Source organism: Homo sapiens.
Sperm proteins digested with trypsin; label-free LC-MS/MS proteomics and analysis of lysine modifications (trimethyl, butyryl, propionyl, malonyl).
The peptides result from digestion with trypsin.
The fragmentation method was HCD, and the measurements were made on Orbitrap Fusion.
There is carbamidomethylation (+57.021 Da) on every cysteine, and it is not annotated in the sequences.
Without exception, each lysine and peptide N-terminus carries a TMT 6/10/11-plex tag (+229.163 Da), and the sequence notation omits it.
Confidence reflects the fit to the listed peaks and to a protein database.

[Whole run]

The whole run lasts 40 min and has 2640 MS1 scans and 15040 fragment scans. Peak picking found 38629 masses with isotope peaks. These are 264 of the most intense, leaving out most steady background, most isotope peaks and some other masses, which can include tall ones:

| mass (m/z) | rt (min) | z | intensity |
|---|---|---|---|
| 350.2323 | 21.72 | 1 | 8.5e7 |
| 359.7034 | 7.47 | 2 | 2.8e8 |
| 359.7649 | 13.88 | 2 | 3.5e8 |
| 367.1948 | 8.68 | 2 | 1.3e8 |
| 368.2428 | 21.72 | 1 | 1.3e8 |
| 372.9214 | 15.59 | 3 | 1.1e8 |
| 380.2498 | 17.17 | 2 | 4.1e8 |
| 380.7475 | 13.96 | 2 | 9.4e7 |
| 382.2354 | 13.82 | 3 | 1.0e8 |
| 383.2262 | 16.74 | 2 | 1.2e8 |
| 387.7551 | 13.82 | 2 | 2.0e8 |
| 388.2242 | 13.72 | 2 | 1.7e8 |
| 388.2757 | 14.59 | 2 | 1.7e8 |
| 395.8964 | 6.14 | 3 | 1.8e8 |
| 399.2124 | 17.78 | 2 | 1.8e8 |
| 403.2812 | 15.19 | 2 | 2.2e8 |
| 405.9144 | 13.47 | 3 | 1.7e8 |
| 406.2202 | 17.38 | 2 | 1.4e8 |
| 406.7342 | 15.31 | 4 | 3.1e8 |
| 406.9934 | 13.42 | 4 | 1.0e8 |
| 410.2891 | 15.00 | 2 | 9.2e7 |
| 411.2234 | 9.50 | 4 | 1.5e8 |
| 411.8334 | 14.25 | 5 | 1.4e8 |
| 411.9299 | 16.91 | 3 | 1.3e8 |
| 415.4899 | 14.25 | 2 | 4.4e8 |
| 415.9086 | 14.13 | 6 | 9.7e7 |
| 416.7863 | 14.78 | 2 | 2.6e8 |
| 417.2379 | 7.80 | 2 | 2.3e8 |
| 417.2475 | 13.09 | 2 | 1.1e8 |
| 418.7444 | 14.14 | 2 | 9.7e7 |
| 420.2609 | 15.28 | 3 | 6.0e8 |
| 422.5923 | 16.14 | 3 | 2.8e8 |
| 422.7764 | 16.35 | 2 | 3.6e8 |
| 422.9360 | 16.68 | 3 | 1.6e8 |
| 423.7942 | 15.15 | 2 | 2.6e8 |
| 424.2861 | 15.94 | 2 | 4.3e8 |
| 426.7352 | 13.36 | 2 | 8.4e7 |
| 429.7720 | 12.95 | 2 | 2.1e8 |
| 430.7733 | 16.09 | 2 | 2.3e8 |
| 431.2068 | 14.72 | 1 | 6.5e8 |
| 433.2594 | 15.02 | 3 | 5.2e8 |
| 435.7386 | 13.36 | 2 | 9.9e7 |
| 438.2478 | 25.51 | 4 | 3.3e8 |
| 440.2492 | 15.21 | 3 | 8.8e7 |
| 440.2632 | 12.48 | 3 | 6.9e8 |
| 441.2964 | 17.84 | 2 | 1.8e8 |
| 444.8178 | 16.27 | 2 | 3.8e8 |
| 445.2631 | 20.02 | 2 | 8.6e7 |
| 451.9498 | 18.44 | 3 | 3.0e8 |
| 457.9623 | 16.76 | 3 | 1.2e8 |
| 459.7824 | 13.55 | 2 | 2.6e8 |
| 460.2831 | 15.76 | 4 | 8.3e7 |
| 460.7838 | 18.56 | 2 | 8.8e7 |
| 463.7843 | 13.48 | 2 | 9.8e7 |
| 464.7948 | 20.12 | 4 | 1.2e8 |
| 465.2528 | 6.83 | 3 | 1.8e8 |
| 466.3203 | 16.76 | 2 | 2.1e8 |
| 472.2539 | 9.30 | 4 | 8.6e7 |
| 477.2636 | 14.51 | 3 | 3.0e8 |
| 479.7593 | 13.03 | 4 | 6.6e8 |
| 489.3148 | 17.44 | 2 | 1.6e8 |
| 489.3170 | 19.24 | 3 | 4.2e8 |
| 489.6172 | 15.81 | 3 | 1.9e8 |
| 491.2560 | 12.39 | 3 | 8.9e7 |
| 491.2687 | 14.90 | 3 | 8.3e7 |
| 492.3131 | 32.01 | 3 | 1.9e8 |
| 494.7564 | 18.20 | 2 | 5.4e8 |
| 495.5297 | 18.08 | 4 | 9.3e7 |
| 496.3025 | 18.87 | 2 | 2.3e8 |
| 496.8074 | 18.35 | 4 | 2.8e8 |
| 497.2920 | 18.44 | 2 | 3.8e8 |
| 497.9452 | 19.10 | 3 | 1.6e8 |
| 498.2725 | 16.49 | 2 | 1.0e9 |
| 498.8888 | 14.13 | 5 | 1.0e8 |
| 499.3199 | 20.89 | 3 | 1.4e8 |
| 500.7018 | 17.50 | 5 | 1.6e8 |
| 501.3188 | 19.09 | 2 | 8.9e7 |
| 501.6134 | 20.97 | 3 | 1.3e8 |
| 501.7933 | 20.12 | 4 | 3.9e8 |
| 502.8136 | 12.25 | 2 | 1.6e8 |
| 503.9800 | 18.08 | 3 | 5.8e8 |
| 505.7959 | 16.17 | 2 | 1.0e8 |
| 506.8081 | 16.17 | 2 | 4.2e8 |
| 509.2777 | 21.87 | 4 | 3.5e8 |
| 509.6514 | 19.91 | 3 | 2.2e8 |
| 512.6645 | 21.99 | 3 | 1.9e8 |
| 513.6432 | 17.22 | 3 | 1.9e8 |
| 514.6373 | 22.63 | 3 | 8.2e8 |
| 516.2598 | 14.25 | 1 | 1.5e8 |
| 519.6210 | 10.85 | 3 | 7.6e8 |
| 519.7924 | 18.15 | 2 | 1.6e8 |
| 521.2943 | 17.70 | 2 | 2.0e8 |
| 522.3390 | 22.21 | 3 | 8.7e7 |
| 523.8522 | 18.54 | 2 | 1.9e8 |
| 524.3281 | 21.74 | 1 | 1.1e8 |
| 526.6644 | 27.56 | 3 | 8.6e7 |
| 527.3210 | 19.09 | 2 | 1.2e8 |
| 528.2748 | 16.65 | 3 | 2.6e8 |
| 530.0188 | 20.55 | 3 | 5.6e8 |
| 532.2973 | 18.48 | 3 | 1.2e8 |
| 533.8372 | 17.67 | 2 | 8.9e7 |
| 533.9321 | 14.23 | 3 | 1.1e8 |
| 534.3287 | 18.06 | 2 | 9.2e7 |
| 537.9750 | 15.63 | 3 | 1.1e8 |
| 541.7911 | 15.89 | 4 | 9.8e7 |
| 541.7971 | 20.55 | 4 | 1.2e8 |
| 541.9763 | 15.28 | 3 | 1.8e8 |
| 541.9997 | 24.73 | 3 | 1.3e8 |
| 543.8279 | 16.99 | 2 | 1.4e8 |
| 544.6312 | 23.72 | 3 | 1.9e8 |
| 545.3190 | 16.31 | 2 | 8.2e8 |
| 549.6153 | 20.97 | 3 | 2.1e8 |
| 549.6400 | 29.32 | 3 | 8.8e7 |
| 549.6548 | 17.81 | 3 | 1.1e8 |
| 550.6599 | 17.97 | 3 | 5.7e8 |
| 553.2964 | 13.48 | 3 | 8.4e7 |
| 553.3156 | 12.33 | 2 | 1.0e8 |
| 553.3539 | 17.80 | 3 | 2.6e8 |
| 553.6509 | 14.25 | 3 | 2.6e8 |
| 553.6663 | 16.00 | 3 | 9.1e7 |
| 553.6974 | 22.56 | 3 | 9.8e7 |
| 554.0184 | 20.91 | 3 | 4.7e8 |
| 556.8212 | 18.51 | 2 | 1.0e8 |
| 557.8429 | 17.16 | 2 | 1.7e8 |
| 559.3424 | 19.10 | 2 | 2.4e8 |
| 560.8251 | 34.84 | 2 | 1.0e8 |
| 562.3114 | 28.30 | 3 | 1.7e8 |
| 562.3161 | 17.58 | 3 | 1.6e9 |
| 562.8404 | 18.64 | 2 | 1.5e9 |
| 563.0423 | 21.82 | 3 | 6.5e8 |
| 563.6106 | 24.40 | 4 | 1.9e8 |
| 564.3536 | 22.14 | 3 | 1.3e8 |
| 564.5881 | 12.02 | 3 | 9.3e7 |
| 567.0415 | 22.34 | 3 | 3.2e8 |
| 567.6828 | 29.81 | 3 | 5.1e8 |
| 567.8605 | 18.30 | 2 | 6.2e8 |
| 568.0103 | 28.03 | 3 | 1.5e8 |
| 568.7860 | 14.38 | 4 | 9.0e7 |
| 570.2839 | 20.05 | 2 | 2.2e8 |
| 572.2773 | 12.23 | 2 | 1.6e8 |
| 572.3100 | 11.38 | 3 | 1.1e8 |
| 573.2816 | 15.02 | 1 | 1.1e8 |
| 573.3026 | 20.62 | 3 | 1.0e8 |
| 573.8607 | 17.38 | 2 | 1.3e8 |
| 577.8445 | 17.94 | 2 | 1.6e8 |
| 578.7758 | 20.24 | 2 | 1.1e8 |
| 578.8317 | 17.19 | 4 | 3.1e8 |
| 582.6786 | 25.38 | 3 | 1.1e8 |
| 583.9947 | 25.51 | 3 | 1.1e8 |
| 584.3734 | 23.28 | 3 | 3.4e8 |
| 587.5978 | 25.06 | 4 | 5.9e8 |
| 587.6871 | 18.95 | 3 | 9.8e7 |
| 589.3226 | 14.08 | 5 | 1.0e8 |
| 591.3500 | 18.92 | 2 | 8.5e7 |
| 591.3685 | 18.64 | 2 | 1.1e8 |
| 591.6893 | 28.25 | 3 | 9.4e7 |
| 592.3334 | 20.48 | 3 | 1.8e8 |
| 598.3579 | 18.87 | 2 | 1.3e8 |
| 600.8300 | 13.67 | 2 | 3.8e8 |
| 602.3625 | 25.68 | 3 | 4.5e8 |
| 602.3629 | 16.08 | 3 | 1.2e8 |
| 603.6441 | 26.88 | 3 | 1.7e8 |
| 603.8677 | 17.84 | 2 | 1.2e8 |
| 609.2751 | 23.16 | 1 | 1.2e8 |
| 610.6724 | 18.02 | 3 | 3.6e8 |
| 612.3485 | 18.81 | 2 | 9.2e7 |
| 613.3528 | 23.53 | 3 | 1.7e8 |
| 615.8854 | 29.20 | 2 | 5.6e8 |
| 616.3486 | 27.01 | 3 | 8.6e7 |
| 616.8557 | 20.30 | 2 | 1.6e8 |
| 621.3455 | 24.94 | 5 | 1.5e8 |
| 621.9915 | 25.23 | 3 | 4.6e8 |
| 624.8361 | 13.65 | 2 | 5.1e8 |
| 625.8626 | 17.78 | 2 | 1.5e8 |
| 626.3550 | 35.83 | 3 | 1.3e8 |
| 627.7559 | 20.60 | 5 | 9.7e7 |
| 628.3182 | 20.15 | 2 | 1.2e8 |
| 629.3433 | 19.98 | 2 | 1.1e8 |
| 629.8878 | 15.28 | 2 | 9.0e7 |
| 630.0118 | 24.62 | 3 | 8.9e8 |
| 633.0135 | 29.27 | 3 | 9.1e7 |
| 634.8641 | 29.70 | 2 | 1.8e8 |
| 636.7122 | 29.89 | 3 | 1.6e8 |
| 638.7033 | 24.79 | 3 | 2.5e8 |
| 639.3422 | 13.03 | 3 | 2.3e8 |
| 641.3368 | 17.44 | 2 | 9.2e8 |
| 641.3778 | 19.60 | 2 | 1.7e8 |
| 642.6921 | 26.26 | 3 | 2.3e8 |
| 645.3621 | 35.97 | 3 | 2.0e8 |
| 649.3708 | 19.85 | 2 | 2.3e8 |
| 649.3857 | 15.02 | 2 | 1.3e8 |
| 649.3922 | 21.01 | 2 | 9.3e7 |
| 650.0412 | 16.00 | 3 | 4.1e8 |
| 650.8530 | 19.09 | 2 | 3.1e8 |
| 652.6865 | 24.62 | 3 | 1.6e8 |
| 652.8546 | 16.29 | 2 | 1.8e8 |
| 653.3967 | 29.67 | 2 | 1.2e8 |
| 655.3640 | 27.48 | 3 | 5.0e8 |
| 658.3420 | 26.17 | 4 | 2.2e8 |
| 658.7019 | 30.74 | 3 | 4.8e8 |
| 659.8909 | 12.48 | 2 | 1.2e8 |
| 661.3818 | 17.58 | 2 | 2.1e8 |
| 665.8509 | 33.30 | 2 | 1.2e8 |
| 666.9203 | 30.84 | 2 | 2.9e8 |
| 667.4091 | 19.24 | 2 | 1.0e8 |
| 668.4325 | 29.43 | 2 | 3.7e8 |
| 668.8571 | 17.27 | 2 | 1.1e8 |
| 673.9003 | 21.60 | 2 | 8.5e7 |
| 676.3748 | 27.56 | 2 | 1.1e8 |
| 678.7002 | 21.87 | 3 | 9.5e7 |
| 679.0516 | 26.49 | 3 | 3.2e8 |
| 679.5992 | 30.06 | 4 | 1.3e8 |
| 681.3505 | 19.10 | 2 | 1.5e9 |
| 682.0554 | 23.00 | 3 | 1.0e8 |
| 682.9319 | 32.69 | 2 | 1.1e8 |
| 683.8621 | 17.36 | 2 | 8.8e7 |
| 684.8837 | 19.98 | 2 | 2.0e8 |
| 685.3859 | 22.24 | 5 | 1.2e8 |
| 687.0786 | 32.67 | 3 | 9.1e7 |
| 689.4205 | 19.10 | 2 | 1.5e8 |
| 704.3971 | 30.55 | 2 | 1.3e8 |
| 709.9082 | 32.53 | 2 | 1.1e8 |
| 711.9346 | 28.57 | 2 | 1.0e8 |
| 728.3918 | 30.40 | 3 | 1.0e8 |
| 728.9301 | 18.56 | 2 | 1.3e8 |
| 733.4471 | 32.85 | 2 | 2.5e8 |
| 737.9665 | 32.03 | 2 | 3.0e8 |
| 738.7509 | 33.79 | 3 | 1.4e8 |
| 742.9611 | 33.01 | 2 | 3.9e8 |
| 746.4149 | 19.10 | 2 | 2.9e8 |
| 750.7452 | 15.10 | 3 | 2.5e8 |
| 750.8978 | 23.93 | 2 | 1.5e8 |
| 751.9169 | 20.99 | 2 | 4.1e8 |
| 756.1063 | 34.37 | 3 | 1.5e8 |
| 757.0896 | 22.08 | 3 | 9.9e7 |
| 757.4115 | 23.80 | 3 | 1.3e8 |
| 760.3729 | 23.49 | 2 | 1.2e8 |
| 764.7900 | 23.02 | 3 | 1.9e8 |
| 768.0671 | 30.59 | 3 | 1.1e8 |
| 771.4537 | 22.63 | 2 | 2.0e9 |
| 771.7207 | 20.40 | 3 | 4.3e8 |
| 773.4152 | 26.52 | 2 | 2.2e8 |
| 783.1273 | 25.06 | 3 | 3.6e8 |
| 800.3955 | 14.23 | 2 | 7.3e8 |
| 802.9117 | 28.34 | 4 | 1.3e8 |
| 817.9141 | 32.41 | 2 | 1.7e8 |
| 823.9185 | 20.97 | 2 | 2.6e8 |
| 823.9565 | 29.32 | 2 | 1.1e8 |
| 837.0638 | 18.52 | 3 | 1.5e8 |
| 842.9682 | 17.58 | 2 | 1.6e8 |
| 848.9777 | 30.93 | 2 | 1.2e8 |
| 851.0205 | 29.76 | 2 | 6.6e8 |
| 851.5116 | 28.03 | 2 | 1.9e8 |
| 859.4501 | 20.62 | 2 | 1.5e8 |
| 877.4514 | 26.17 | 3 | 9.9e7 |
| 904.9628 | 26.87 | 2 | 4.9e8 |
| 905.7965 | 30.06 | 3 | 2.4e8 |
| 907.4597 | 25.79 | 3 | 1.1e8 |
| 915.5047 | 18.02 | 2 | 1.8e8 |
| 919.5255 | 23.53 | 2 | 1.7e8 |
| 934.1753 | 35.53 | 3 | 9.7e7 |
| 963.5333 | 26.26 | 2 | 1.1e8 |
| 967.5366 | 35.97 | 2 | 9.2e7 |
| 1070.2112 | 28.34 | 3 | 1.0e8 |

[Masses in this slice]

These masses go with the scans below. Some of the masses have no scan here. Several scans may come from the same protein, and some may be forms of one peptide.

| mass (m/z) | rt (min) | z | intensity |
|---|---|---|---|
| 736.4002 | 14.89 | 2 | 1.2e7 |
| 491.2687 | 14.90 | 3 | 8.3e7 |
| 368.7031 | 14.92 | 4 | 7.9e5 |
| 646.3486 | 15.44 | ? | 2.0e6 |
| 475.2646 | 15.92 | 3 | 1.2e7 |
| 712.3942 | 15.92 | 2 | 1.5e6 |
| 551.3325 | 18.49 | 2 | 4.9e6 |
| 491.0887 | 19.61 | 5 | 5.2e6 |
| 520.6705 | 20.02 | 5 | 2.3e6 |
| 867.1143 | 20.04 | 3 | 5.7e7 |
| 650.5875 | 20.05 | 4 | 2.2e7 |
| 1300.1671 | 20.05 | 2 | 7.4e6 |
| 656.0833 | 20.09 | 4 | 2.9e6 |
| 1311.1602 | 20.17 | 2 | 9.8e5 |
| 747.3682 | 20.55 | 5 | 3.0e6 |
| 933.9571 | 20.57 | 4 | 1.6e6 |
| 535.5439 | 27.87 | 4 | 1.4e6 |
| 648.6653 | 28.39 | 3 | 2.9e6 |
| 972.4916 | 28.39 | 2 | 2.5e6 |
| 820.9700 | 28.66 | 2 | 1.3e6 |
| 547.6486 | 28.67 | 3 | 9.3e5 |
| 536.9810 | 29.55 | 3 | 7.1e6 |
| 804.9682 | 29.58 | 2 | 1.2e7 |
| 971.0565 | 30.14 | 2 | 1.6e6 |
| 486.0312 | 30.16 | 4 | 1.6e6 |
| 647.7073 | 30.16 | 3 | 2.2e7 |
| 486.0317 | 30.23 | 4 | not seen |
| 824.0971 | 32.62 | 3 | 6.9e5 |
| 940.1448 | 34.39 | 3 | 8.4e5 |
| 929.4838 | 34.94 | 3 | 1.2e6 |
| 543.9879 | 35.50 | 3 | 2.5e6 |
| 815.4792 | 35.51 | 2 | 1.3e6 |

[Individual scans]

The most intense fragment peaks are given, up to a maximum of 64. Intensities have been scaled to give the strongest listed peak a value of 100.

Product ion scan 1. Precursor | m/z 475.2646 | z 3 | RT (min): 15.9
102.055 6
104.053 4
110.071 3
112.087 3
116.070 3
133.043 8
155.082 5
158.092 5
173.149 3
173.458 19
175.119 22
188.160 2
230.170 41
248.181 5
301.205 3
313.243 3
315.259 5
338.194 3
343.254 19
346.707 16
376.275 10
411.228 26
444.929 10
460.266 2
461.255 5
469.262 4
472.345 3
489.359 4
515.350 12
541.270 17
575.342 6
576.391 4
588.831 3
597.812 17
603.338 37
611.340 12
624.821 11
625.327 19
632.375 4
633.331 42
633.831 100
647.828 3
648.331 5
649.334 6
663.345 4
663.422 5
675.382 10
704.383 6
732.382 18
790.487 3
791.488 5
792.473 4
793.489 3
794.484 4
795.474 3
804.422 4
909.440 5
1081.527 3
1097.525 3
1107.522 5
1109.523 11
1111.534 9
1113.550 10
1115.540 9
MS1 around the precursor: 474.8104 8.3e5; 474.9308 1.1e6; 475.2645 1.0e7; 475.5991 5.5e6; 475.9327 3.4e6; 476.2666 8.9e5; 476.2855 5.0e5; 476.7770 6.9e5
Peak annotations: imm E 102.055, imm M 104.053, imm R-17 112.087, imm C(cam) 133.043, y(1)-17 158.092, y(1) 175.119, tag ion 230.170, a(1) 315.259, y(3)-17^2 338.194, b(1) 343.254, y(3)^2 346.707, y(4)^2 411.228, parent-18^3 469.262, y(2)-17 515.350, y(6)^2 541.270, a(3) 575.342, b(3) 603.338, y(3)-17 675.382, a(4) 704.383, b(4) 732.382, y(4)-17 804.422, y(6) 1081.527
Proposed peptide: LMEECKR, probability 0.95

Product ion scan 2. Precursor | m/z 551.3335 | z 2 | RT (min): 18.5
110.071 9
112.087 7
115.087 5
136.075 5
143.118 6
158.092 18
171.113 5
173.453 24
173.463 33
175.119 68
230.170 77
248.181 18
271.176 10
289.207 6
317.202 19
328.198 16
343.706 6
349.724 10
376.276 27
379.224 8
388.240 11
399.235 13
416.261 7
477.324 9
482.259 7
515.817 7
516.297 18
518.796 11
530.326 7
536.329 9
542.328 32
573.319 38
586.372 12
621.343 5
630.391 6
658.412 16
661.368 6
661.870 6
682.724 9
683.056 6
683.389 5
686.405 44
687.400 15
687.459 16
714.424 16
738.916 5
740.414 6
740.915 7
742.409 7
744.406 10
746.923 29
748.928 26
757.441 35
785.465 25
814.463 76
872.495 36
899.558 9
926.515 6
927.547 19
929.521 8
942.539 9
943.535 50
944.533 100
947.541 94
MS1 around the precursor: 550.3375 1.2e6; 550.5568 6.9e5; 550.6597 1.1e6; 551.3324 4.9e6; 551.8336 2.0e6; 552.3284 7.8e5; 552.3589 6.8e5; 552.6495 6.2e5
Peak annotations: imm R-17 112.087, y(1)-17 158.092, y(1) 175.119, tag ion 230.170, y(2)-17 271.176, a(1) 289.207, b(1) 317.202, y(3)-17 328.198, b(2) 388.240, y(4)-17 399.235, y(4) 416.261, b(3) 516.297, parent-18^2 542.328, b(4) 573.319, y(6) 586.372, a(5) 658.412, b(5) 686.405, y(7) 714.424, b(6)-17 740.414, b(6) 757.441, y(8) 785.465, b(7) 814.463, a(8) 899.558, b(8) 927.547
Proposed peptide: SAQGLAGLR, probability 0.99

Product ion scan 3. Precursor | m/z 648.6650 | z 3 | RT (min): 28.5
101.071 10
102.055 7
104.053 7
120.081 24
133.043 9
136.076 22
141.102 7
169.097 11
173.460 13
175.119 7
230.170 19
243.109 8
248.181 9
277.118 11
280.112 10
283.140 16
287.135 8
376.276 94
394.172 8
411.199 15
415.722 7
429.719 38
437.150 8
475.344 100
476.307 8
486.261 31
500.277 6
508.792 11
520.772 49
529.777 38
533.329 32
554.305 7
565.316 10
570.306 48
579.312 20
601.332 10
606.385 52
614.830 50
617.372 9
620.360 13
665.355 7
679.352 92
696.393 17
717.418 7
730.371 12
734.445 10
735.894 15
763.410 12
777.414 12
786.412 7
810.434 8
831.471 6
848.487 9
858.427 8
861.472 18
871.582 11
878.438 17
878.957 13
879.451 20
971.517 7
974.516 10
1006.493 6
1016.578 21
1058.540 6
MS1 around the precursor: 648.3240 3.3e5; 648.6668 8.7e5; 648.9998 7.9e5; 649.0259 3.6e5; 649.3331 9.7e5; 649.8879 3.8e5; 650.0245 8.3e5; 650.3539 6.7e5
Peak annotations: imm Q 101.071, imm E 102.055, imm F 120.081, imm Y 136.076, y(1) 175.119, tag ion 230.170, b(2) 476.307, b(3) 533.329, b(4) 696.393, y(6) 763.410, b(5) 810.434, y(7) 878.438, y(8) 1006.493
Proposed peptide: FVGYNQQDAQEFLR, probability 0.90

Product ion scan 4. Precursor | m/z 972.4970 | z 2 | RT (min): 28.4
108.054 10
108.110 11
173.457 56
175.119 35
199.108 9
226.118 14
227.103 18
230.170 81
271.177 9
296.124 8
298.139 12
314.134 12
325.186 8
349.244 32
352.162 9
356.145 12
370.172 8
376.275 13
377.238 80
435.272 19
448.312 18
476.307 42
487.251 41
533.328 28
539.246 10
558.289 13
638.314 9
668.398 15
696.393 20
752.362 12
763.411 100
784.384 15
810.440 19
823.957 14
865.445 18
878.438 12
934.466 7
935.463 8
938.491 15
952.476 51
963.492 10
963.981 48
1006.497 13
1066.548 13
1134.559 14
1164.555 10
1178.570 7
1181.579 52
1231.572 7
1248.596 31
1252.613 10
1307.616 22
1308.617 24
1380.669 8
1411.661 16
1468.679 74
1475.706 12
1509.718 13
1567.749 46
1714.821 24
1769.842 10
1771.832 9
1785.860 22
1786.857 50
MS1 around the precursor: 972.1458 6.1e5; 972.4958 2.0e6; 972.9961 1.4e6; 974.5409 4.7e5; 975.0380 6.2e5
Same neutral mass as scan 3, in a different charge state and at about the same time. Shared peaks include scan 3's b(2), b(3), b(4), b(5), y(1), y(6), y(7) and y(8).
Peak annotations: y(1) 175.119, tag ion 230.170, y(2)-17 271.177, a(1) 349.244, b(1) 377.238, y(3) 435.272, a(2) 448.312, b(2) 476.307, b(3) 533.328, a(4) 668.398, b(4) 696.393, y(6) 763.411, y(13)^2 784.384, b(5) 810.440, y(7) 878.438, b(6) 938.491, parent-18^2 963.492, parent-17^2 963.981, y(8) 1006.497, b(7) 1066.548, y(9) 1134.559, b(8)-17 1164.555, b(8) 1181.579, y(10)-17 1231.572, y(10) 1248.596, b(9) 1252.613, b(10) 1380.669, y(11) 1411.661, y(12) 1468.679, b(11) 1509.718, y(13) 1567.749
Proposed peptide: FVGYNQQDAQEFLR, probability 0.99

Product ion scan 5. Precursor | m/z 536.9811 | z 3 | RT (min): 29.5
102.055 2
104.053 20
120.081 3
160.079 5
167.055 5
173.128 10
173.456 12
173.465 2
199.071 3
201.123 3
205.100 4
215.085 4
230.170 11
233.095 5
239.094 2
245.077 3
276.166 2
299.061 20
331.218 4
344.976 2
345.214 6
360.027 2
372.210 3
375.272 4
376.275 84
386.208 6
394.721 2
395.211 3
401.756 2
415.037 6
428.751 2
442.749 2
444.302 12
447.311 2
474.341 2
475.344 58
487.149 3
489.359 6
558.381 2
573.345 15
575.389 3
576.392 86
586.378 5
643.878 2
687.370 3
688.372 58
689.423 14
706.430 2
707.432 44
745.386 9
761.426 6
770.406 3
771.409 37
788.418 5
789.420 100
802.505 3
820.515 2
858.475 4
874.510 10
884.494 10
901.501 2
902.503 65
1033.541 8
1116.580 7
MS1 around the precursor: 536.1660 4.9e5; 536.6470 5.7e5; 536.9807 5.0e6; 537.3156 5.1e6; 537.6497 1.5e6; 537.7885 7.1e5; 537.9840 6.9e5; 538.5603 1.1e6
Peak annotations: imm E 102.055, imm M 104.053, TV-28 internal 173.128, TV internal 201.123, MT-28 internal 205.100, MT-18 internal 215.085, tag ion 230.170, MT internal 233.095, ED internal 245.077, b(1) 331.218, y(4)-18^2 345.214, y(1) 376.275, y(5)-18^2 401.756, b(2) 444.302, y(2) 475.344, y(3)-18 558.381, b(3) 573.345, y(3) 576.392, b(4) 688.372, y(4)-18 689.423, y(4) 707.432, a(5) 761.426, b(5)-18 771.409, b(5) 789.420, y(5)-18 802.505, y(5) 820.515, a(6) 874.510, b(6)-18 884.494, b(6) 902.503, b(7) 1033.541, b(8)-18 1116.580
Proposed peptide: TIEDTLMTVK, probability 0.99

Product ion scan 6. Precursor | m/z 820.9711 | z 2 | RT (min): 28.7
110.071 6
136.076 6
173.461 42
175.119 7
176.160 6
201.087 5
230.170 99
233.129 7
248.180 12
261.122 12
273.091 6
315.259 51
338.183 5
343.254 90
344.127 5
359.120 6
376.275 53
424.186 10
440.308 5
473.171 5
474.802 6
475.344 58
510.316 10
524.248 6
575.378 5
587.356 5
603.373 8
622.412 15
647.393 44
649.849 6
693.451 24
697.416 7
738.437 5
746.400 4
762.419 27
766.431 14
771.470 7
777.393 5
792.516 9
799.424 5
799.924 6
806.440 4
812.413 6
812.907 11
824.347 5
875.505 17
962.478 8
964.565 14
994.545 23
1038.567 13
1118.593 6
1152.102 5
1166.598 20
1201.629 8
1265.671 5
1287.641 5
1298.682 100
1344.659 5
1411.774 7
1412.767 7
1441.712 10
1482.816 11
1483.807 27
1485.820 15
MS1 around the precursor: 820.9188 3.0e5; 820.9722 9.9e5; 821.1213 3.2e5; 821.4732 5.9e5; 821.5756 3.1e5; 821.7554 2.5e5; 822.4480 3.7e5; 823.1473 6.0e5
Peak annotations: imm Y 136.076, tag ion 230.170, PY-28 internal 233.129, PY internal 261.122, a(1) 315.259, b(1) 343.254, y(1) 376.275, PYY internal 424.186, b(2) 440.308, y(2) 475.344, a(3) 575.378, b(3) 603.373, y(4) 647.393, y(9)^2 649.849, a(4) 738.437, y(5) 762.419, b(4) 766.431, y(6) 875.505, b(6) 994.545, y(7) 1038.567, b(8) 1166.598, y(8) 1201.629, b(9) 1265.671, y(9) 1298.682
Proposed peptide: LPYYIDGDVK, probability 0.99

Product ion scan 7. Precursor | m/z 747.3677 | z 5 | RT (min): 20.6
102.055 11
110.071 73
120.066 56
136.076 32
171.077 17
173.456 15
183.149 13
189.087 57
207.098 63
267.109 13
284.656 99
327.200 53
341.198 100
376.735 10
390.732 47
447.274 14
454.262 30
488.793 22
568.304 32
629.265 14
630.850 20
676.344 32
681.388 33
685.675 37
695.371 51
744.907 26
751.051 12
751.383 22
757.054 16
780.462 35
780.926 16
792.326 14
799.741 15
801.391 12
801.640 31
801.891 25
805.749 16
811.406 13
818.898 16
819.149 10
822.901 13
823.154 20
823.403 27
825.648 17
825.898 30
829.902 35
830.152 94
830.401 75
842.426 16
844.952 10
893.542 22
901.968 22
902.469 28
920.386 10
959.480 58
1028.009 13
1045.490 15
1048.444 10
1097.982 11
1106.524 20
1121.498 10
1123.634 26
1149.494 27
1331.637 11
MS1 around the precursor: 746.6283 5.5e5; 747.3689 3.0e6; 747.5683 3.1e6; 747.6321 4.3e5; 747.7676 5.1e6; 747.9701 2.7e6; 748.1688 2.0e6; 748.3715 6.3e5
Peak annotations: y(1)-18 102.055, imm H 110.071, y(1) 120.066, imm Y 136.076, y(2)-18 189.087, y(2) 207.098, EH internal 267.109, b(3)^2 284.656, NIV internal 327.200, b(4)^2 341.198, b(5)^2 390.732, b(6)^2 447.274, b(2) 454.262, b(7)-18^2 488.793, b(3) 568.304, b(9)^2 630.850, b(4) 681.388, b(16)^3 685.675, b(10)^2 695.371, b(11)^2 744.907, b(18)^3 757.054, b(5) 780.462, b(19)^3 799.741, b(20)^3 842.426, b(6) 893.542, b(14)^2 901.968, b(14)^2+i 902.469, b(15)^2 959.480, b(16)^2 1028.009, y(9) 1045.490, b(8) 1123.634
Proposed peptide: SHNIVITEHEVAQDDHLTQQYNEDRNPIST, probability 0.99

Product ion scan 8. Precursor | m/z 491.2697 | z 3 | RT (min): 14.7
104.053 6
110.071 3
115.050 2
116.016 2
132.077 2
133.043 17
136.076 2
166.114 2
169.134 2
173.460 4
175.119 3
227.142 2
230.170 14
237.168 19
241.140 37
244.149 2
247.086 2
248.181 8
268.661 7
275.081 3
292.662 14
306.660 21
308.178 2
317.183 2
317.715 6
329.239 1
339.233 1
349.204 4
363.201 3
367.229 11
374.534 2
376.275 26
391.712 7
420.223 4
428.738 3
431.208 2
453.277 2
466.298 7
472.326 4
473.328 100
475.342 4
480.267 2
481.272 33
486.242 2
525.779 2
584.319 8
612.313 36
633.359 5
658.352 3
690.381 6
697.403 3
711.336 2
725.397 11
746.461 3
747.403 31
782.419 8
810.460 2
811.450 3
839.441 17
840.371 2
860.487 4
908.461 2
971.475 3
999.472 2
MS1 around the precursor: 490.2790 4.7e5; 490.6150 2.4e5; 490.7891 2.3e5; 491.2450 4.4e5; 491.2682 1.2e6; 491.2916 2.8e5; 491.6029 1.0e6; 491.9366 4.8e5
Peak annotations: imm M 104.053, imm H 110.071, GG internal 115.050, imm C(cam) 133.043, tag ion 230.170, y(2)^2 237.168, b(2)^2 241.140, GGC internal 275.081, b(3)^2 306.660, y(3)^2 317.183, a(1) 339.233, b(4)^2 363.201, b(1) 367.229, y(1) 376.275, b(5)^2 391.712, b(6)^2 420.223, a(2) 453.277, y(2) 473.328, b(2) 481.272, a(3) 584.319, b(3) 612.313, y(3) 633.359, y(4) 690.381, a(4) 697.403, b(4) 725.397, y(5) 747.403, b(5) 782.419, a(6) 811.450, b(6) 839.441, y(6) 860.487, a(7) 971.475, b(7) 999.472
Proposed peptide: HNMLGGCPK, probability 0.99

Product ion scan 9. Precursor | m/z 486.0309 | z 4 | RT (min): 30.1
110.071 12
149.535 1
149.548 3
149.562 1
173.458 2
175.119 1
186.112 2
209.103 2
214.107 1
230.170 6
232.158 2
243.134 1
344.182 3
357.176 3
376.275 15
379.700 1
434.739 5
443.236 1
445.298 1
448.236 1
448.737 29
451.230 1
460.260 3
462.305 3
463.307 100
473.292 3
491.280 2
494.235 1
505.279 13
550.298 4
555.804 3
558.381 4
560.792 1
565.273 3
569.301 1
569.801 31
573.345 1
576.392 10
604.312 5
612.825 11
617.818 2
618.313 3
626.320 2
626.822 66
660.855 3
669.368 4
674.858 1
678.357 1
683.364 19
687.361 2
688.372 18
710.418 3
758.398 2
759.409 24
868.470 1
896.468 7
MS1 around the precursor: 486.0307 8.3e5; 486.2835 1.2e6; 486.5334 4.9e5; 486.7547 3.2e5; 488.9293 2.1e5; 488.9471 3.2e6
Peak annotations: imm H 110.071, AH internal 209.103, tag ion 230.170, y(2)^2 232.158, EL internal 243.134, LEN internal 357.176, y(1) 376.275, y(2)-18 445.298, b(6)^2 448.737, AHLE internal 451.230, b(2) 460.260, y(2) 463.307, HLEN internal 494.235, b(7)^2 505.279, y(3)-18 558.381, b(8)-18^2 560.792, b(8)^2 569.801, b(3) 573.345, y(3) 576.392, b(9)-18^2 617.818, b(9)-17^2 618.313, b(9)^2 626.822, b(10)-17^2 674.858, b(10)^2 683.364, b(4) 688.372, b(5) 759.409, a(6) 868.470, b(6) 896.468
Proposed peptide: TELDAHLENLLSK, probability 0.99

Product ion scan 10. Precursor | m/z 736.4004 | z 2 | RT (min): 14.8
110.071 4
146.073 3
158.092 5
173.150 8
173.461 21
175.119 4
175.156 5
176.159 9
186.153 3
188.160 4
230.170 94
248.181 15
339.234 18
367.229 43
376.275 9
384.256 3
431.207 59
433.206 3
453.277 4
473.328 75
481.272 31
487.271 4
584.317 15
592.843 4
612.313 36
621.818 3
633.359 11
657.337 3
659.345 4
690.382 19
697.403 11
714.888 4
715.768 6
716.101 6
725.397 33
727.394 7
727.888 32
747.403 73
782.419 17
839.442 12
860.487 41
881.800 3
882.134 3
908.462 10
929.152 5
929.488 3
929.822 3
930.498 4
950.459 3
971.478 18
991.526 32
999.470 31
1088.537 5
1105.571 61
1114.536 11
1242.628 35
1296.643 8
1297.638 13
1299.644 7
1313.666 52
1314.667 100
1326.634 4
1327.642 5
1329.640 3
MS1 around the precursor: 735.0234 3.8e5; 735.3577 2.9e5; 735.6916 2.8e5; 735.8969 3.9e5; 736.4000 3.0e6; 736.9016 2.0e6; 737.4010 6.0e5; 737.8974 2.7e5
The same neutral mass as scan 8, in a different charge state and at about the same time. Shared peaks include that scan's b(6), b(7), y(1), y(2), y(3), y(4), y(5) and y(6).
Peak annotations: imm H 110.071, tag ion 230.170, a(1) 339.234, b(1) 367.229, y(1) 376.275, a(2) 453.277, y(2) 473.328, b(2) 481.272, a(3) 584.317, b(3) 612.313, y(3) 633.359, y(4) 690.382, a(4) 697.403, b(4) 725.397, parent-18^2 727.394, parent-17^2 727.888, y(5) 747.403, b(5) 782.419, b(6) 839.442, y(6) 860.487, a(7) 971.478, y(7) 991.526, b(7) 999.470, y(8)-17 1088.537, y(8) 1105.571
Proposed peptide: HNMLGGCPK, probability 0.99

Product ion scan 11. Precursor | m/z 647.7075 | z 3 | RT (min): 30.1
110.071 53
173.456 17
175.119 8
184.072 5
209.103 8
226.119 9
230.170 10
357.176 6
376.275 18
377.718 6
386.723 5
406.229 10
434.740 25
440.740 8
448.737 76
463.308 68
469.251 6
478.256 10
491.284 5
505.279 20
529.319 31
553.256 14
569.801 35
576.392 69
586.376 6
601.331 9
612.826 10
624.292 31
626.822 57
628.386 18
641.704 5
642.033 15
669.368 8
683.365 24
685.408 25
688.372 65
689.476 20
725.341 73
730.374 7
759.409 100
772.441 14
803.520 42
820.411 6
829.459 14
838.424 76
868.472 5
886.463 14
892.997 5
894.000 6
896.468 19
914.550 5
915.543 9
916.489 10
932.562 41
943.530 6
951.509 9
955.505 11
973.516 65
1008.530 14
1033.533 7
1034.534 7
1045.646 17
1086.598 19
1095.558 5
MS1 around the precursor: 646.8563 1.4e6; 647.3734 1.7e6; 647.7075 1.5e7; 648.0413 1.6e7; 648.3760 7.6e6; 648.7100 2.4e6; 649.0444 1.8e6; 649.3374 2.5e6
Same neutral mass as scan 9, in a different charge state and at about the same time. The peaks in common include that scan's b(6)^2, b(7)^2, b(8)^2, b(9)^2, b(10)^2, y(1), y(2) and y(3).
Peak annotations: imm H 110.071, AH internal 209.103, tag ion 230.170, LEN internal 357.176, y(1) 376.275, b(6)^2 448.737, y(2) 463.308, b(7)^2 505.279, b(8)^2 569.801, y(3) 576.392, b(9)^2 626.822, parent-18^3 641.704, parent-17^3 642.033, b(10)^2 683.365, b(4) 688.372, y(4) 689.476, b(5) 759.409, y(5) 803.520, a(6) 868.472, b(6) 896.468, y(6)-18 914.550, y(6)-17 915.543, y(6) 932.562, y(7) 1045.646
Proposed peptide: TELDAHLENLLSK, probability 0.99

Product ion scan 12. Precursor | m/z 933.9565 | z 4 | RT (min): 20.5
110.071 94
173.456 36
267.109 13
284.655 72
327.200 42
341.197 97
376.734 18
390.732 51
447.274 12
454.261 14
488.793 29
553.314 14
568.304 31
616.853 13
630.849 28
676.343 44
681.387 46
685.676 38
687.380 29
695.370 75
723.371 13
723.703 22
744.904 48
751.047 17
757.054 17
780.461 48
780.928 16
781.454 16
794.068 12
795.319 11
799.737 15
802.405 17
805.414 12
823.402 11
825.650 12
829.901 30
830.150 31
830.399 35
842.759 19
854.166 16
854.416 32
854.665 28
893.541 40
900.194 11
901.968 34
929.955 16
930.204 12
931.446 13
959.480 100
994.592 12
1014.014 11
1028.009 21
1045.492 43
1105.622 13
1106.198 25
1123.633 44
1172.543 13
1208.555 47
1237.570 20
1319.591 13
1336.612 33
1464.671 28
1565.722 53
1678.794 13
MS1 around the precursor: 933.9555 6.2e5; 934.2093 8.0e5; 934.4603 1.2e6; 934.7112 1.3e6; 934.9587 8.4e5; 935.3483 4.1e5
The same neutral mass as scan 7, at another charge and at about the same time. Recurring here: scan 7's b(11)^2, b(14)^2, b(15)^2, b(16)^2, b(16)^3, b(18)^3, b(19)^3 and y(9).
Peak annotations: imm H 110.071, EH internal 267.109, b(3)^2 284.655, NIV internal 327.200, b(4)^2 341.197, b(5)^2 390.732, b(6)^2 447.274, b(2) 454.261, b(7)-18^2 488.793, b(8)-18^2 553.314, b(3) 568.304, b(9)^2 630.849, b(4) 681.387, b(16)^3 685.676, y(6) 687.380, b(10)^2 695.370, b(17)^3 723.371, b(17)^3+i 723.703, b(11)^2 744.904, b(18)^3 757.054, b(5) 780.461, b(19)^3 799.737, y(7) 802.405, b(6) 893.541, b(14)^2 901.968, y(8) 931.446, b(15)^2 959.480, b(7) 994.592, b(16)^2 1028.009, y(9) 1045.492, b(8)-18 1105.622, b(26)^3 1106.198, b(8) 1123.633, y(20)^2 1172.543, y(10) 1208.555, y(11)-17 1319.591, y(11) 1336.612, y(12) 1464.671, y(13) 1565.722, y(14) 1678.794
Proposed peptide: SHNIVITEHEVAQDDHLTQQYNEDRNPIST, probability 0.99

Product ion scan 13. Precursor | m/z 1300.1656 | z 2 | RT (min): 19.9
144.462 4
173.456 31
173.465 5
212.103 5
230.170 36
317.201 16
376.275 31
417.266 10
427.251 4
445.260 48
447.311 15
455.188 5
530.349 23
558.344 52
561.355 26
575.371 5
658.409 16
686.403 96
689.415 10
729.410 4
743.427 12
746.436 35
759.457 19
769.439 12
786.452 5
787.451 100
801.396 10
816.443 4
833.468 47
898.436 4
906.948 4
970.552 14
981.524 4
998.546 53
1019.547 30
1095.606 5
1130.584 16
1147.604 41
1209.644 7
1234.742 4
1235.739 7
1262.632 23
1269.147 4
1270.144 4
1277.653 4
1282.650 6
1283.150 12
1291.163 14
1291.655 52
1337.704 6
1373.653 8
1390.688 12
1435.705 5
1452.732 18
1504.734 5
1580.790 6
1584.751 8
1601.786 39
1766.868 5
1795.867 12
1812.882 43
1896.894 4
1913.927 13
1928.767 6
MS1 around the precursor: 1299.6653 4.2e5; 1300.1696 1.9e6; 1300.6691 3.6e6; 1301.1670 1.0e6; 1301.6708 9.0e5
Peak annotations: PN internal 212.103, tag ion 230.170, b(1) 317.201, y(1) 376.275, a(2) 417.266, b(2)-18 427.251, b(2) 445.260, y(2) 447.311, PNQD internal 455.188, a(3) 530.349, b(3) 558.344, y(3) 561.355, a(4) 658.409, b(4) 686.403, y(4) 689.415, y(5)-17 729.410, y(5) 746.436, a(5) 759.457, b(5)-18 769.439, b(5) 787.451, y(12)^2 801.396, y(6)-17 816.443, y(6) 833.468, y(14)-17^2 898.436, y(14)^2 906.948, a(7) 970.552, b(7)-17 981.524, b(7) 998.546, y(7) 1019.547, b(8) 1095.606, y(8)-17 1130.584, y(8) 1147.604, b(9) 1209.644, y(9) 1262.632, parent-18^2 1291.163, parent-17^2 1291.655, b(10) 1337.704, y(10)-17 1373.653, y(10) 1390.688, b(11)-17 1435.705, b(11) 1452.732, y(11) 1504.734, b(12) 1580.790, y(12)-17 1584.751, y(12) 1601.786, b(13) 1766.868, y(14)-17 1795.867, y(14) 1812.882, y(15)-17 1896.894, y(15) 1913.927
Proposed peptide: SQIQTPNPNQDQWSGQNAK, probability 0.99

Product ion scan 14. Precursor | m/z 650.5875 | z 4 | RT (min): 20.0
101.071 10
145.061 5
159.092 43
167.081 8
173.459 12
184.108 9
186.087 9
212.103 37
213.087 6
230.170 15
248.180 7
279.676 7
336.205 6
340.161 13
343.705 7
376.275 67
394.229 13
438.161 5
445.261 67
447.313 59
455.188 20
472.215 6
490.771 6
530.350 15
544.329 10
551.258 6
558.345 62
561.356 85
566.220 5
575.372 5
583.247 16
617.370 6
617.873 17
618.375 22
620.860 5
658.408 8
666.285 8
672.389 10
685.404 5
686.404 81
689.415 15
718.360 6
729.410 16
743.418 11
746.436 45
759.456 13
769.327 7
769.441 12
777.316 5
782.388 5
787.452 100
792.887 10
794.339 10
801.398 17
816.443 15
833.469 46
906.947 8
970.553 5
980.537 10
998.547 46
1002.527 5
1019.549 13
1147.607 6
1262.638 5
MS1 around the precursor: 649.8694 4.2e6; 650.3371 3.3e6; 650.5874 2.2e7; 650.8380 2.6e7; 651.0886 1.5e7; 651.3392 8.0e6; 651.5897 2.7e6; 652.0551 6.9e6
Same neutral mass as scan 13, at another charge and at about the same time. Shared peaks include that scan's y(4), y(5), y(6), y(7), y(8), y(9), y(12)^2 and y(14)^2.
Peak annotations: imm Q 101.071, SG internal 145.061, imm W 159.092, PN-28 internal 184.108, GQ internal 186.087, PN internal 212.103, tag ion 230.170, PNQ internal 340.161, y(1) 376.275, b(2) 445.261, y(2) 447.313, PNQD internal 455.188, a(3) 530.350, y(3)-17 544.329, PNPNQ internal 551.258, b(3) 558.345, y(3) 561.356, PNQDQ internal 583.247, a(4) 658.408, PNPNQD internal 666.285, y(4)-17 672.389, b(4) 686.404, y(4) 689.415, y(5)-17 729.410, y(5) 746.436, a(5) 759.456, PNQDQW internal 769.327, b(5)-18 769.441, b(5) 787.452, y(12)-17^2 792.887, y(12)^2 801.398, y(6)-17 816.443, y(6) 833.469, y(14)^2 906.947, a(7) 970.553, b(7)-18 980.537, b(7) 998.547, y(7)-17 1002.527, y(7) 1019.549, y(8) 1147.607, y(9) 1262.638
Proposed peptide: SQIQTPNPNQDQWSGQNAK, probability 0.99

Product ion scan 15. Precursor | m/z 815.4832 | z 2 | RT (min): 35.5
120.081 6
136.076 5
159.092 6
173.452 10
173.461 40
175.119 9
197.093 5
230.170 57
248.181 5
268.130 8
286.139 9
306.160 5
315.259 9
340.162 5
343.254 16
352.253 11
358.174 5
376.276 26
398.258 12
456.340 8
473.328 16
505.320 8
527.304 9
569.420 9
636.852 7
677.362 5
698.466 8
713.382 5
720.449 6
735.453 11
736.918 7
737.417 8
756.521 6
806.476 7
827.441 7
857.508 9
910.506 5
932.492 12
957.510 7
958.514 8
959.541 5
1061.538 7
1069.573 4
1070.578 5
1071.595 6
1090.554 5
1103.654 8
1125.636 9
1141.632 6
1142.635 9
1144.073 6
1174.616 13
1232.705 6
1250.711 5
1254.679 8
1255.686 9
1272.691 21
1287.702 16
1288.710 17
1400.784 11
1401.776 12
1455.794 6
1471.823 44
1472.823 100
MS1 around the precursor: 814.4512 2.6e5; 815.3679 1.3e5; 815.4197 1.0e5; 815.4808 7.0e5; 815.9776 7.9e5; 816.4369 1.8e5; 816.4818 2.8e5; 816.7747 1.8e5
Peak annotations: imm Y 136.076, tag ion 230.170, a(1) 315.259, b(1) 343.254, y(1) 376.276, b(2) 456.340, y(2) 527.304, b(3) 569.420, b(4) 698.466, parent-18^2 806.476, y(5) 932.492, y(6) 1061.538, b(7) 1103.654, y(7) 1174.616, b(8) 1254.679, b(8)+i 1255.686, y(8) 1287.702, y(8)+i 1288.710
Proposed peptide: LLLEYLEEK, carrying a sodium ion in place of a proton (+21.982 Da) at an undetermined site, probability 0.90

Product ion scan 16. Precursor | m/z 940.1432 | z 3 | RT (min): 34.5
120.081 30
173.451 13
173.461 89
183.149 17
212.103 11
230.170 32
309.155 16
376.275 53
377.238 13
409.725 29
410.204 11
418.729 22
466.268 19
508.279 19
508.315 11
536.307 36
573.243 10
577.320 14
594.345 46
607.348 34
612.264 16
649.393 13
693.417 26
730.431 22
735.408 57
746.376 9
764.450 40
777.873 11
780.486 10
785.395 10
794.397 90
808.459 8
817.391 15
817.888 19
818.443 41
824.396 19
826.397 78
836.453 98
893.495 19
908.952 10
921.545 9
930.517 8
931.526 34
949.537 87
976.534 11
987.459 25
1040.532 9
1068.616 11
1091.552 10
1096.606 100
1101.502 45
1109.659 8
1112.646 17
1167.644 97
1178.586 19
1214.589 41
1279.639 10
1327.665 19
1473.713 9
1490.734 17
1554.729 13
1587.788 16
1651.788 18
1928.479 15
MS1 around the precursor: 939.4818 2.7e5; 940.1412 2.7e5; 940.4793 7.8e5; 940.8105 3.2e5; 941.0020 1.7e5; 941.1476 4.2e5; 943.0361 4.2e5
Peak annotations: imm F 120.081, PN internal 212.103, tag ion 230.170, PPN internal 309.155, y(1) 376.275, b(1) 377.238, PPNT internal 410.204, b(2) 508.279, y(2)-17 577.320, y(2) 594.345, b(3) 607.348, PPNTSD internal 612.264, y(3) 693.417, b(4) 735.408, y(4) 764.450, y(11)^2 777.873, y(12)-64^2 794.397, a(5) 808.459, y(12)-18^2 817.391, y(12)-17^2 817.888, b(5)-18 818.443, y(12)^2 826.397, b(5) 836.453, y(5) 893.495, a(6) 921.545, b(6)-18 931.526, b(6) 949.537, y(6)-64 976.534, y(6) 1040.532, a(7) 1068.616, y(7)-64 1091.552, b(7) 1096.606, b(8) 1167.644, y(8)-64 1178.586, y(9)-64 1279.639, y(11)-64 1490.734, y(11) 1554.729, y(12)-64 1587.788, y(12) 1651.788
Proposed peptide: FMVQTIFAPPNTSDM(+15.99)EAVW(+31.99)K, probability 0.90

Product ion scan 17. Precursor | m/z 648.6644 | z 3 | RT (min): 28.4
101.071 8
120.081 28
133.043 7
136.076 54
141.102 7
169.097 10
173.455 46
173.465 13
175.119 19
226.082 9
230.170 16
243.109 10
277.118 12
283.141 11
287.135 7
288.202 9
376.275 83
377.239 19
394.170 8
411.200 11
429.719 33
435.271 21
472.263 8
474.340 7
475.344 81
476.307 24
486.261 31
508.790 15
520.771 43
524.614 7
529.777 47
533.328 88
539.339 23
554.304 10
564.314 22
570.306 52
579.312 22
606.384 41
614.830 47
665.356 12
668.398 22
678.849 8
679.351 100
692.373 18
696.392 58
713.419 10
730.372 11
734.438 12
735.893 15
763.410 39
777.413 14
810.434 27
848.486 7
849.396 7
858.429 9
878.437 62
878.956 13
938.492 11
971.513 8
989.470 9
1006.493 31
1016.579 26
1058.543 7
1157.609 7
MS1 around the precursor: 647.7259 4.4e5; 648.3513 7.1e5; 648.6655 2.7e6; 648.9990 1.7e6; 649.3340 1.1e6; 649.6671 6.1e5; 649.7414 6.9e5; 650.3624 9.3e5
The same precursor as scan 3 and at about the same time. Shared peaks include that scan's b(2), b(3), b(4), b(5), y(1), y(6), y(7) and y(8).
Peak annotations: imm Q 101.071, imm F 120.081, imm Y 136.076, y(1) 175.119, tag ion 230.170, y(2) 288.202, b(1) 377.239, y(3) 435.271, b(2) 476.307, b(3) 533.328, y(4) 564.314, a(4) 668.398, y(5) 692.373, b(4) 696.392, y(6) 763.410, b(5) 810.434, y(7) 878.437, b(6) 938.492, y(8)-17 989.470, y(8) 1006.493
Proposed peptide: FVGYNQQDAQEFLR, probability 0.99

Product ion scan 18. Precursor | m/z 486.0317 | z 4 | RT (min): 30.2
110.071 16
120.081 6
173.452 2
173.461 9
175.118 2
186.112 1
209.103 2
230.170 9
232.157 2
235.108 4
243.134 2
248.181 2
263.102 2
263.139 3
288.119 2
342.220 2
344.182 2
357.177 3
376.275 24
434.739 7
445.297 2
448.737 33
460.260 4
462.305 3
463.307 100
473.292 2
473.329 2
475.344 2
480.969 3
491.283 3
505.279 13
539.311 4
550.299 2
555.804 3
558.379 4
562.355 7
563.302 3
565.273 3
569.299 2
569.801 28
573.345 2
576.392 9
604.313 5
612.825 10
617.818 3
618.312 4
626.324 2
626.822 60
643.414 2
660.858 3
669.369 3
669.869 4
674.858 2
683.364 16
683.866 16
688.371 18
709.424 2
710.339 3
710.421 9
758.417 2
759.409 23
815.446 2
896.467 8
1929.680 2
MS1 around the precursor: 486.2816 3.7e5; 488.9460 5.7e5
The same neutral mass as scan 11, at another charge and at about the same time. The peaks in common include scan 11's b(6)^2, b(7)^2, b(8)^2, b(9)^2, b(10)^2, y(1), y(2) and y(3).
Peak annotations: imm H 110.071, AH internal 209.103, tag ion 230.170, y(2)^2 232.157, EL internal 243.134, LEN internal 357.177, y(1) 376.275, y(2)-18 445.297, b(6)^2 448.737, b(2) 460.260, y(2) 463.307, b(7)^2 505.279, y(3)-18 558.379, b(8)^2 569.801, b(3) 573.345, y(3) 576.392, b(9)-18^2 617.818, b(9)-17^2 618.312, b(9)^2 626.822, b(10)^2 683.364, b(10)^2+i 683.866, b(4) 688.371, b(5) 759.409, b(6) 896.467
Proposed peptide: TELDAHLENLLSK, probability 0.99

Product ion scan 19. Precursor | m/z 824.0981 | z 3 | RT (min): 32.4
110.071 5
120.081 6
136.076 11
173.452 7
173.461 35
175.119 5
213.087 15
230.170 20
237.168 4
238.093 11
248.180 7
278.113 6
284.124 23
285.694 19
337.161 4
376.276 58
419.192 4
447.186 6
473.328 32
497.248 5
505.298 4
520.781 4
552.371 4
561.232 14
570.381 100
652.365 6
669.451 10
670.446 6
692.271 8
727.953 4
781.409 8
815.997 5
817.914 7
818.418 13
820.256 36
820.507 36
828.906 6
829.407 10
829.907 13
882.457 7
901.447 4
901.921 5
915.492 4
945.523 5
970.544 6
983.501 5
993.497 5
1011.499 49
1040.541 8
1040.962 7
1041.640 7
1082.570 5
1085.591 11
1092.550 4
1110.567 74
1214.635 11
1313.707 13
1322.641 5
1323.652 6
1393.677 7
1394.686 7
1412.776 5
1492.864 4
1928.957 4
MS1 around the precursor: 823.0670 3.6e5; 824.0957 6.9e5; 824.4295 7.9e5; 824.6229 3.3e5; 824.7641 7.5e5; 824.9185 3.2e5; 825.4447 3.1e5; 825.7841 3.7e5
Peak annotations: imm F 120.081, imm Y 136.076, PD internal 213.087, tag ion 230.170, y(2)^2 237.168, YN internal 278.113, PDA internal 284.124, y(3)^2 285.694, y(1) 376.276, PDAY internal 447.186, y(2) 473.328, b(2) 505.298, y(3)-18 552.371, PDAYN internal 561.232, y(3) 570.381, b(3) 652.365, y(4) 669.451, PDAYNM internal 692.271, b(4) 781.409, parent-17^3 818.418, b(5) 882.457, y(14)-17^2 901.447, y(15)^2 983.501, b(6) 1011.499, a(7) 1082.570, b(7)-18 1092.550, b(7) 1110.567, b(9) 1322.641, b(9)+i 1323.652, b(10) 1393.677, b(10)+i 1394.686
Proposed peptide: FQFETEVPDAYNMVPPK, probability 0.99

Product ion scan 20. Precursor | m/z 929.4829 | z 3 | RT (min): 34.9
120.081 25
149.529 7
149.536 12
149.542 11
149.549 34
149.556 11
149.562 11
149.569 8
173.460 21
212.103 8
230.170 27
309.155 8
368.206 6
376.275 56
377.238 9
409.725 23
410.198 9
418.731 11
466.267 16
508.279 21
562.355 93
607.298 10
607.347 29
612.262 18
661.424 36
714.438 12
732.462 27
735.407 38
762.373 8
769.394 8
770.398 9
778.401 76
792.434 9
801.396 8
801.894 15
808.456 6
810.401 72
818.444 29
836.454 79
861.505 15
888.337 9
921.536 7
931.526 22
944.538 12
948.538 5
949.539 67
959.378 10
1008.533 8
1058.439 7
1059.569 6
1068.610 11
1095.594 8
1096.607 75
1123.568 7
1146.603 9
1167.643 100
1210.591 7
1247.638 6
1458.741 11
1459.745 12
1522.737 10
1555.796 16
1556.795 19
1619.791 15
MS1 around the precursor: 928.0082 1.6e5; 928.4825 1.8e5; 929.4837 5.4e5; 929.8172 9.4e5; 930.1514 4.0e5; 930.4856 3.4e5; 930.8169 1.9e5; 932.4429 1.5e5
Compared with scan 16, the neutral mass is about 31.98 Da lighter. Shared peaks include that scan's b(2), b(3), b(4), b(5), b(6), b(7), b(8) and y(1). Moved by the same mass: scan 16's y(2) to 562.355, y(3) to 661.424, y(4) to 732.462, y(5) to 861.505, y(6) to 1008.533.
Peak annotations: imm F 120.081, PN internal 212.103, tag ion 230.170, PPN internal 309.155, y(1) 376.275, b(1) 377.238, b(2) 508.279, y(2) 562.355, b(3) 607.347, PPNTSD internal 612.262, y(3) 661.424, y(4) 732.462, b(4) 735.407, y(12)-64^2 778.401, y(12)-18^2 801.396, y(12)-17^2 801.894, a(5) 808.456, y(12)^2 810.401, b(5)-18 818.444, b(5) 836.454, y(5) 861.505, b(6)-18 931.526, y(6)-64 944.538, b(6) 949.539, y(6) 1008.533, y(7)-64 1059.569, a(7) 1068.610, b(7) 1096.607, y(7) 1123.568, y(8)-64 1146.603, b(8) 1167.643, y(8) 1210.591, y(11)-64 1458.741, y(11)-64+i 1459.745, y(11) 1522.737, y(12)-64 1555.796, y(12)-64+i 1556.795, y(12) 1619.791
Proposed peptide: FMVQTIFAPPNTSDM(+15.99)EAVWK, probability 0.99

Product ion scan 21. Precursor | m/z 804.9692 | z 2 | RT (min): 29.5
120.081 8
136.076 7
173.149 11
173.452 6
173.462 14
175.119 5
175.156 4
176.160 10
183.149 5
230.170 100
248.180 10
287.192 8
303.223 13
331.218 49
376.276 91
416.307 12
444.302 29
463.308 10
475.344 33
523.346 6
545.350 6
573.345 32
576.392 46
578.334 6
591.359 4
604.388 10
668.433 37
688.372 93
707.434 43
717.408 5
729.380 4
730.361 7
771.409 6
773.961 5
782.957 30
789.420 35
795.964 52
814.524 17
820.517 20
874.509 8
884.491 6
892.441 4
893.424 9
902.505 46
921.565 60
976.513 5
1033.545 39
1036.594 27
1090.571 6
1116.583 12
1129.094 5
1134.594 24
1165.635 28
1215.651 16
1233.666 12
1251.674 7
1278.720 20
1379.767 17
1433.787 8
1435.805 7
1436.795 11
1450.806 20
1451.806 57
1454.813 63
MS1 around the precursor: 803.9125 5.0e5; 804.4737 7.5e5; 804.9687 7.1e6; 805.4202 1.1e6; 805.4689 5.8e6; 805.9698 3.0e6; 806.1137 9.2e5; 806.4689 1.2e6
The same neutral mass as scan 5, at another charge and at about the same time. The peaks in common include scan 5's b(5), b(6), b(7), y(1), y(2), y(3), y(4) and y(5).
Peak annotations: tag ion 230.170, a(1) 303.223, b(1) 331.218, y(1) 376.276, a(2) 416.307, b(2) 444.302, y(2) 475.344, a(3) 545.350, b(3) 573.345, y(3) 576.392, b(4) 688.372, y(4) 707.434, b(5)-18 771.409, b(5) 789.420, parent-18^2 795.964, y(5) 820.517, a(6) 874.509, b(6)-18 884.491, b(6) 902.505, y(6) 921.565, b(7) 1033.545, y(7) 1036.594, b(8)-18 1116.583, b(8) 1134.594, y(8) 1165.635, b(9)-18 1215.651, b(9) 1233.666, y(9) 1278.720
Proposed peptide: TIEDTLMTVK, probability 0.99

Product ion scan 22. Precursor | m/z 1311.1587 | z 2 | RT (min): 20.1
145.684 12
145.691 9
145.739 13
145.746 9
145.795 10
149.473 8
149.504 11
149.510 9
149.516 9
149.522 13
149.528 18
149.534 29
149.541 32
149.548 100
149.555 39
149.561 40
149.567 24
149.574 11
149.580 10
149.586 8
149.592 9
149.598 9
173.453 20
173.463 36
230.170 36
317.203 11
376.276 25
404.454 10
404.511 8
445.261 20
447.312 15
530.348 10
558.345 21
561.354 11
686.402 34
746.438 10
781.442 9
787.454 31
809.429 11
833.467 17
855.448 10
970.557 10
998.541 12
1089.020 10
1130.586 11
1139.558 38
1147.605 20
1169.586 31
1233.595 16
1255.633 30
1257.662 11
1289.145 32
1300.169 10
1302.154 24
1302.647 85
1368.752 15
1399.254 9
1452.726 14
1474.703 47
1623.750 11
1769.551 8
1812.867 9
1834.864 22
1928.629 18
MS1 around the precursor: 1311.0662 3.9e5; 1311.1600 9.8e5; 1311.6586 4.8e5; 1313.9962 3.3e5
Against scan 14, the neutral mass is about 21.98 Da heavier. Recurring here: that scan's b(5), b(7), y(1), y(2), y(3), y(5), y(6) and y(8).
Peak annotations: tag ion 230.170, b(1) 317.203, y(1) 376.276, b(2) 445.261, y(2) 447.312, a(3) 530.348, b(3) 558.345, y(3) 561.354, b(4) 686.402, y(5) 746.438, b(5) 787.454, y(6) 833.467, a(7) 970.557, b(7) 998.541, y(17)^2 1089.020, y(8)-17 1130.586, y(8) 1147.605, parent-18^2 1302.154, parent-17^2 1302.647, b(11) 1474.703, y(12) 1623.750, y(14) 1834.864
Proposed peptide: SQIQTPNPNQDQWSGQNAK, carrying a sodium ion in place of a proton (+21.982 Da) at an undetermined site, probability 0.90

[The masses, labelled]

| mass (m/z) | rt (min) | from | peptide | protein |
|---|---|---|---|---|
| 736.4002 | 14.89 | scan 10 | HNMLGGCPK | Glutathione S-transferase class-mu 26 kDa isozyme (P08515) |
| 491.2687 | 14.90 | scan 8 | HNMLGGCPK | Glutathione S-transferase class-mu 26 kDa isozyme (P08515) |
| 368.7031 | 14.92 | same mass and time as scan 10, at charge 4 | HNMLGGCPK | Glutathione S-transferase class-mu 26 kDa isozyme (P08515) |
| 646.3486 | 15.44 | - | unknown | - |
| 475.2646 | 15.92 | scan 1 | LMEECKR | VAPA |
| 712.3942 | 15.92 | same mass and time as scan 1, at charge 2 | LMEECKR | VAPA |
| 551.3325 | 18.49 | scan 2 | SAQGLAGLR | USP2 |
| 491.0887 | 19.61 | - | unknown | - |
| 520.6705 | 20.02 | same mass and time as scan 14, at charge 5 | SQIQTPNPNQDQWSGQNAK | SEMG2 |
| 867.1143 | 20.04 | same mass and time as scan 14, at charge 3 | SQIQTPNPNQDQWSGQNAK | SEMG2 |
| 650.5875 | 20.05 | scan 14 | SQIQTPNPNQDQWSGQNAK | SEMG2 |
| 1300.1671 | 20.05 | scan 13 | SQIQTPNPNQDQWSGQNAK | SEMG2 |
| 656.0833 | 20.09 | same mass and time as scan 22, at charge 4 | SQIQTPNPNQDQWSGQNAK + a sodium ion in place of a proton (+21.982 Da) (site open) | SEMG2 |
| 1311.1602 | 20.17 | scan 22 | SQIQTPNPNQDQWSGQNAK plus a sodium ion in place of a proton (+21.982 Da), site not determined | SEMG2 |
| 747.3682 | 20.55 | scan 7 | SHNIVITEHEVAQDDHLTQQYNEDRNPIST | SEMG2 |
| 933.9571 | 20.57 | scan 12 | SHNIVITEHEVAQDDHLTQQYNEDRNPIST | SEMG2 |
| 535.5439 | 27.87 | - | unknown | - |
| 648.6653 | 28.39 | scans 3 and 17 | FVGYNQQDAQEFLR | USP2 |
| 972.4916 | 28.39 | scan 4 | FVGYNQQDAQEFLR | USP2 |
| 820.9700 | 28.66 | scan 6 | LPYYIDGDVK | Glutathione S-transferase class-mu 26 kDa isozyme (P08515) |
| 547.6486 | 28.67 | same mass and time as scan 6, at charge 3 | LPYYIDGDVK | Glutathione S-transferase class-mu 26 kDa isozyme (P08515) |
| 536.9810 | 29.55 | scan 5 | TIEDTLMTVK | ARFIP1 |
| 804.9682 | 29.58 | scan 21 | TIEDTLMTVK | ARFIP1 |
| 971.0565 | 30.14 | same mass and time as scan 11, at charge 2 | TELDAHLENLLSK | SH3GLB1 |
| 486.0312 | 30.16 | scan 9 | TELDAHLENLLSK | SH3GLB1 |
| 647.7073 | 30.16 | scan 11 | TELDAHLENLLSK | SH3GLB1 |
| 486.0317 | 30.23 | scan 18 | TELDAHLENLLSK | SH3GLB1 |
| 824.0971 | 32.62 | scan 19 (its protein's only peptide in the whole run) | FQFETEVPDAYNMVPPK | UBE2F (rests on one peptide) |
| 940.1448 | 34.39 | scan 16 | FMVQTIFAPPNTSDM(+15.99)EAVW(+31.99)K | VAPA |
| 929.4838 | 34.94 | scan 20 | FMVQTIFAPPNTSDM(+15.99)EAVWK | VAPA |
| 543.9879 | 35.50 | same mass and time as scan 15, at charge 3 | LLLEYLEEK and a sodium ion in place of a proton (+21.982 Da), position not fixed by the fragments | Glutathione S-transferase class-mu 26 kDa isozyme (P08515) |
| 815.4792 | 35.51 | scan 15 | LLLEYLEEK plus a sodium ion in place of a proton (+21.982 Da), site not determined | Glutathione S-transferase class-mu 26 kDa isozyme (P08515) |

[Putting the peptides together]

- Scans 1, 16 and 20: 2 peptides of Vesicle-associated membrane protein-associated protein A (VAPA, Q9P0L0). These scans cover residues 95-114 and 175-181 of its 249 residues.
- Scans 2, 3, 4 and 17: 2 peptides of Ubiquitin carboxyl-terminal hydrolase 2 (USP2, O75604). These scans cover residues 262-270 and 350-363 of its 605 residues.
- Scans 6, 8, 10 and 15: 3 peptides of Glutathione S-transferase class-mu 26 kDa isozyme (P08515, Schistosoma japonicum). These scans cover residues 19-27, 55-64 and 79-87 of its 218 residues.
- Scans 7, 12, 13, 14 and 22: 2 peptides of Semenogelin-2 (SEMG2, Q02383). These scans cover residues 506-524 and 553-582 of its 582 residues.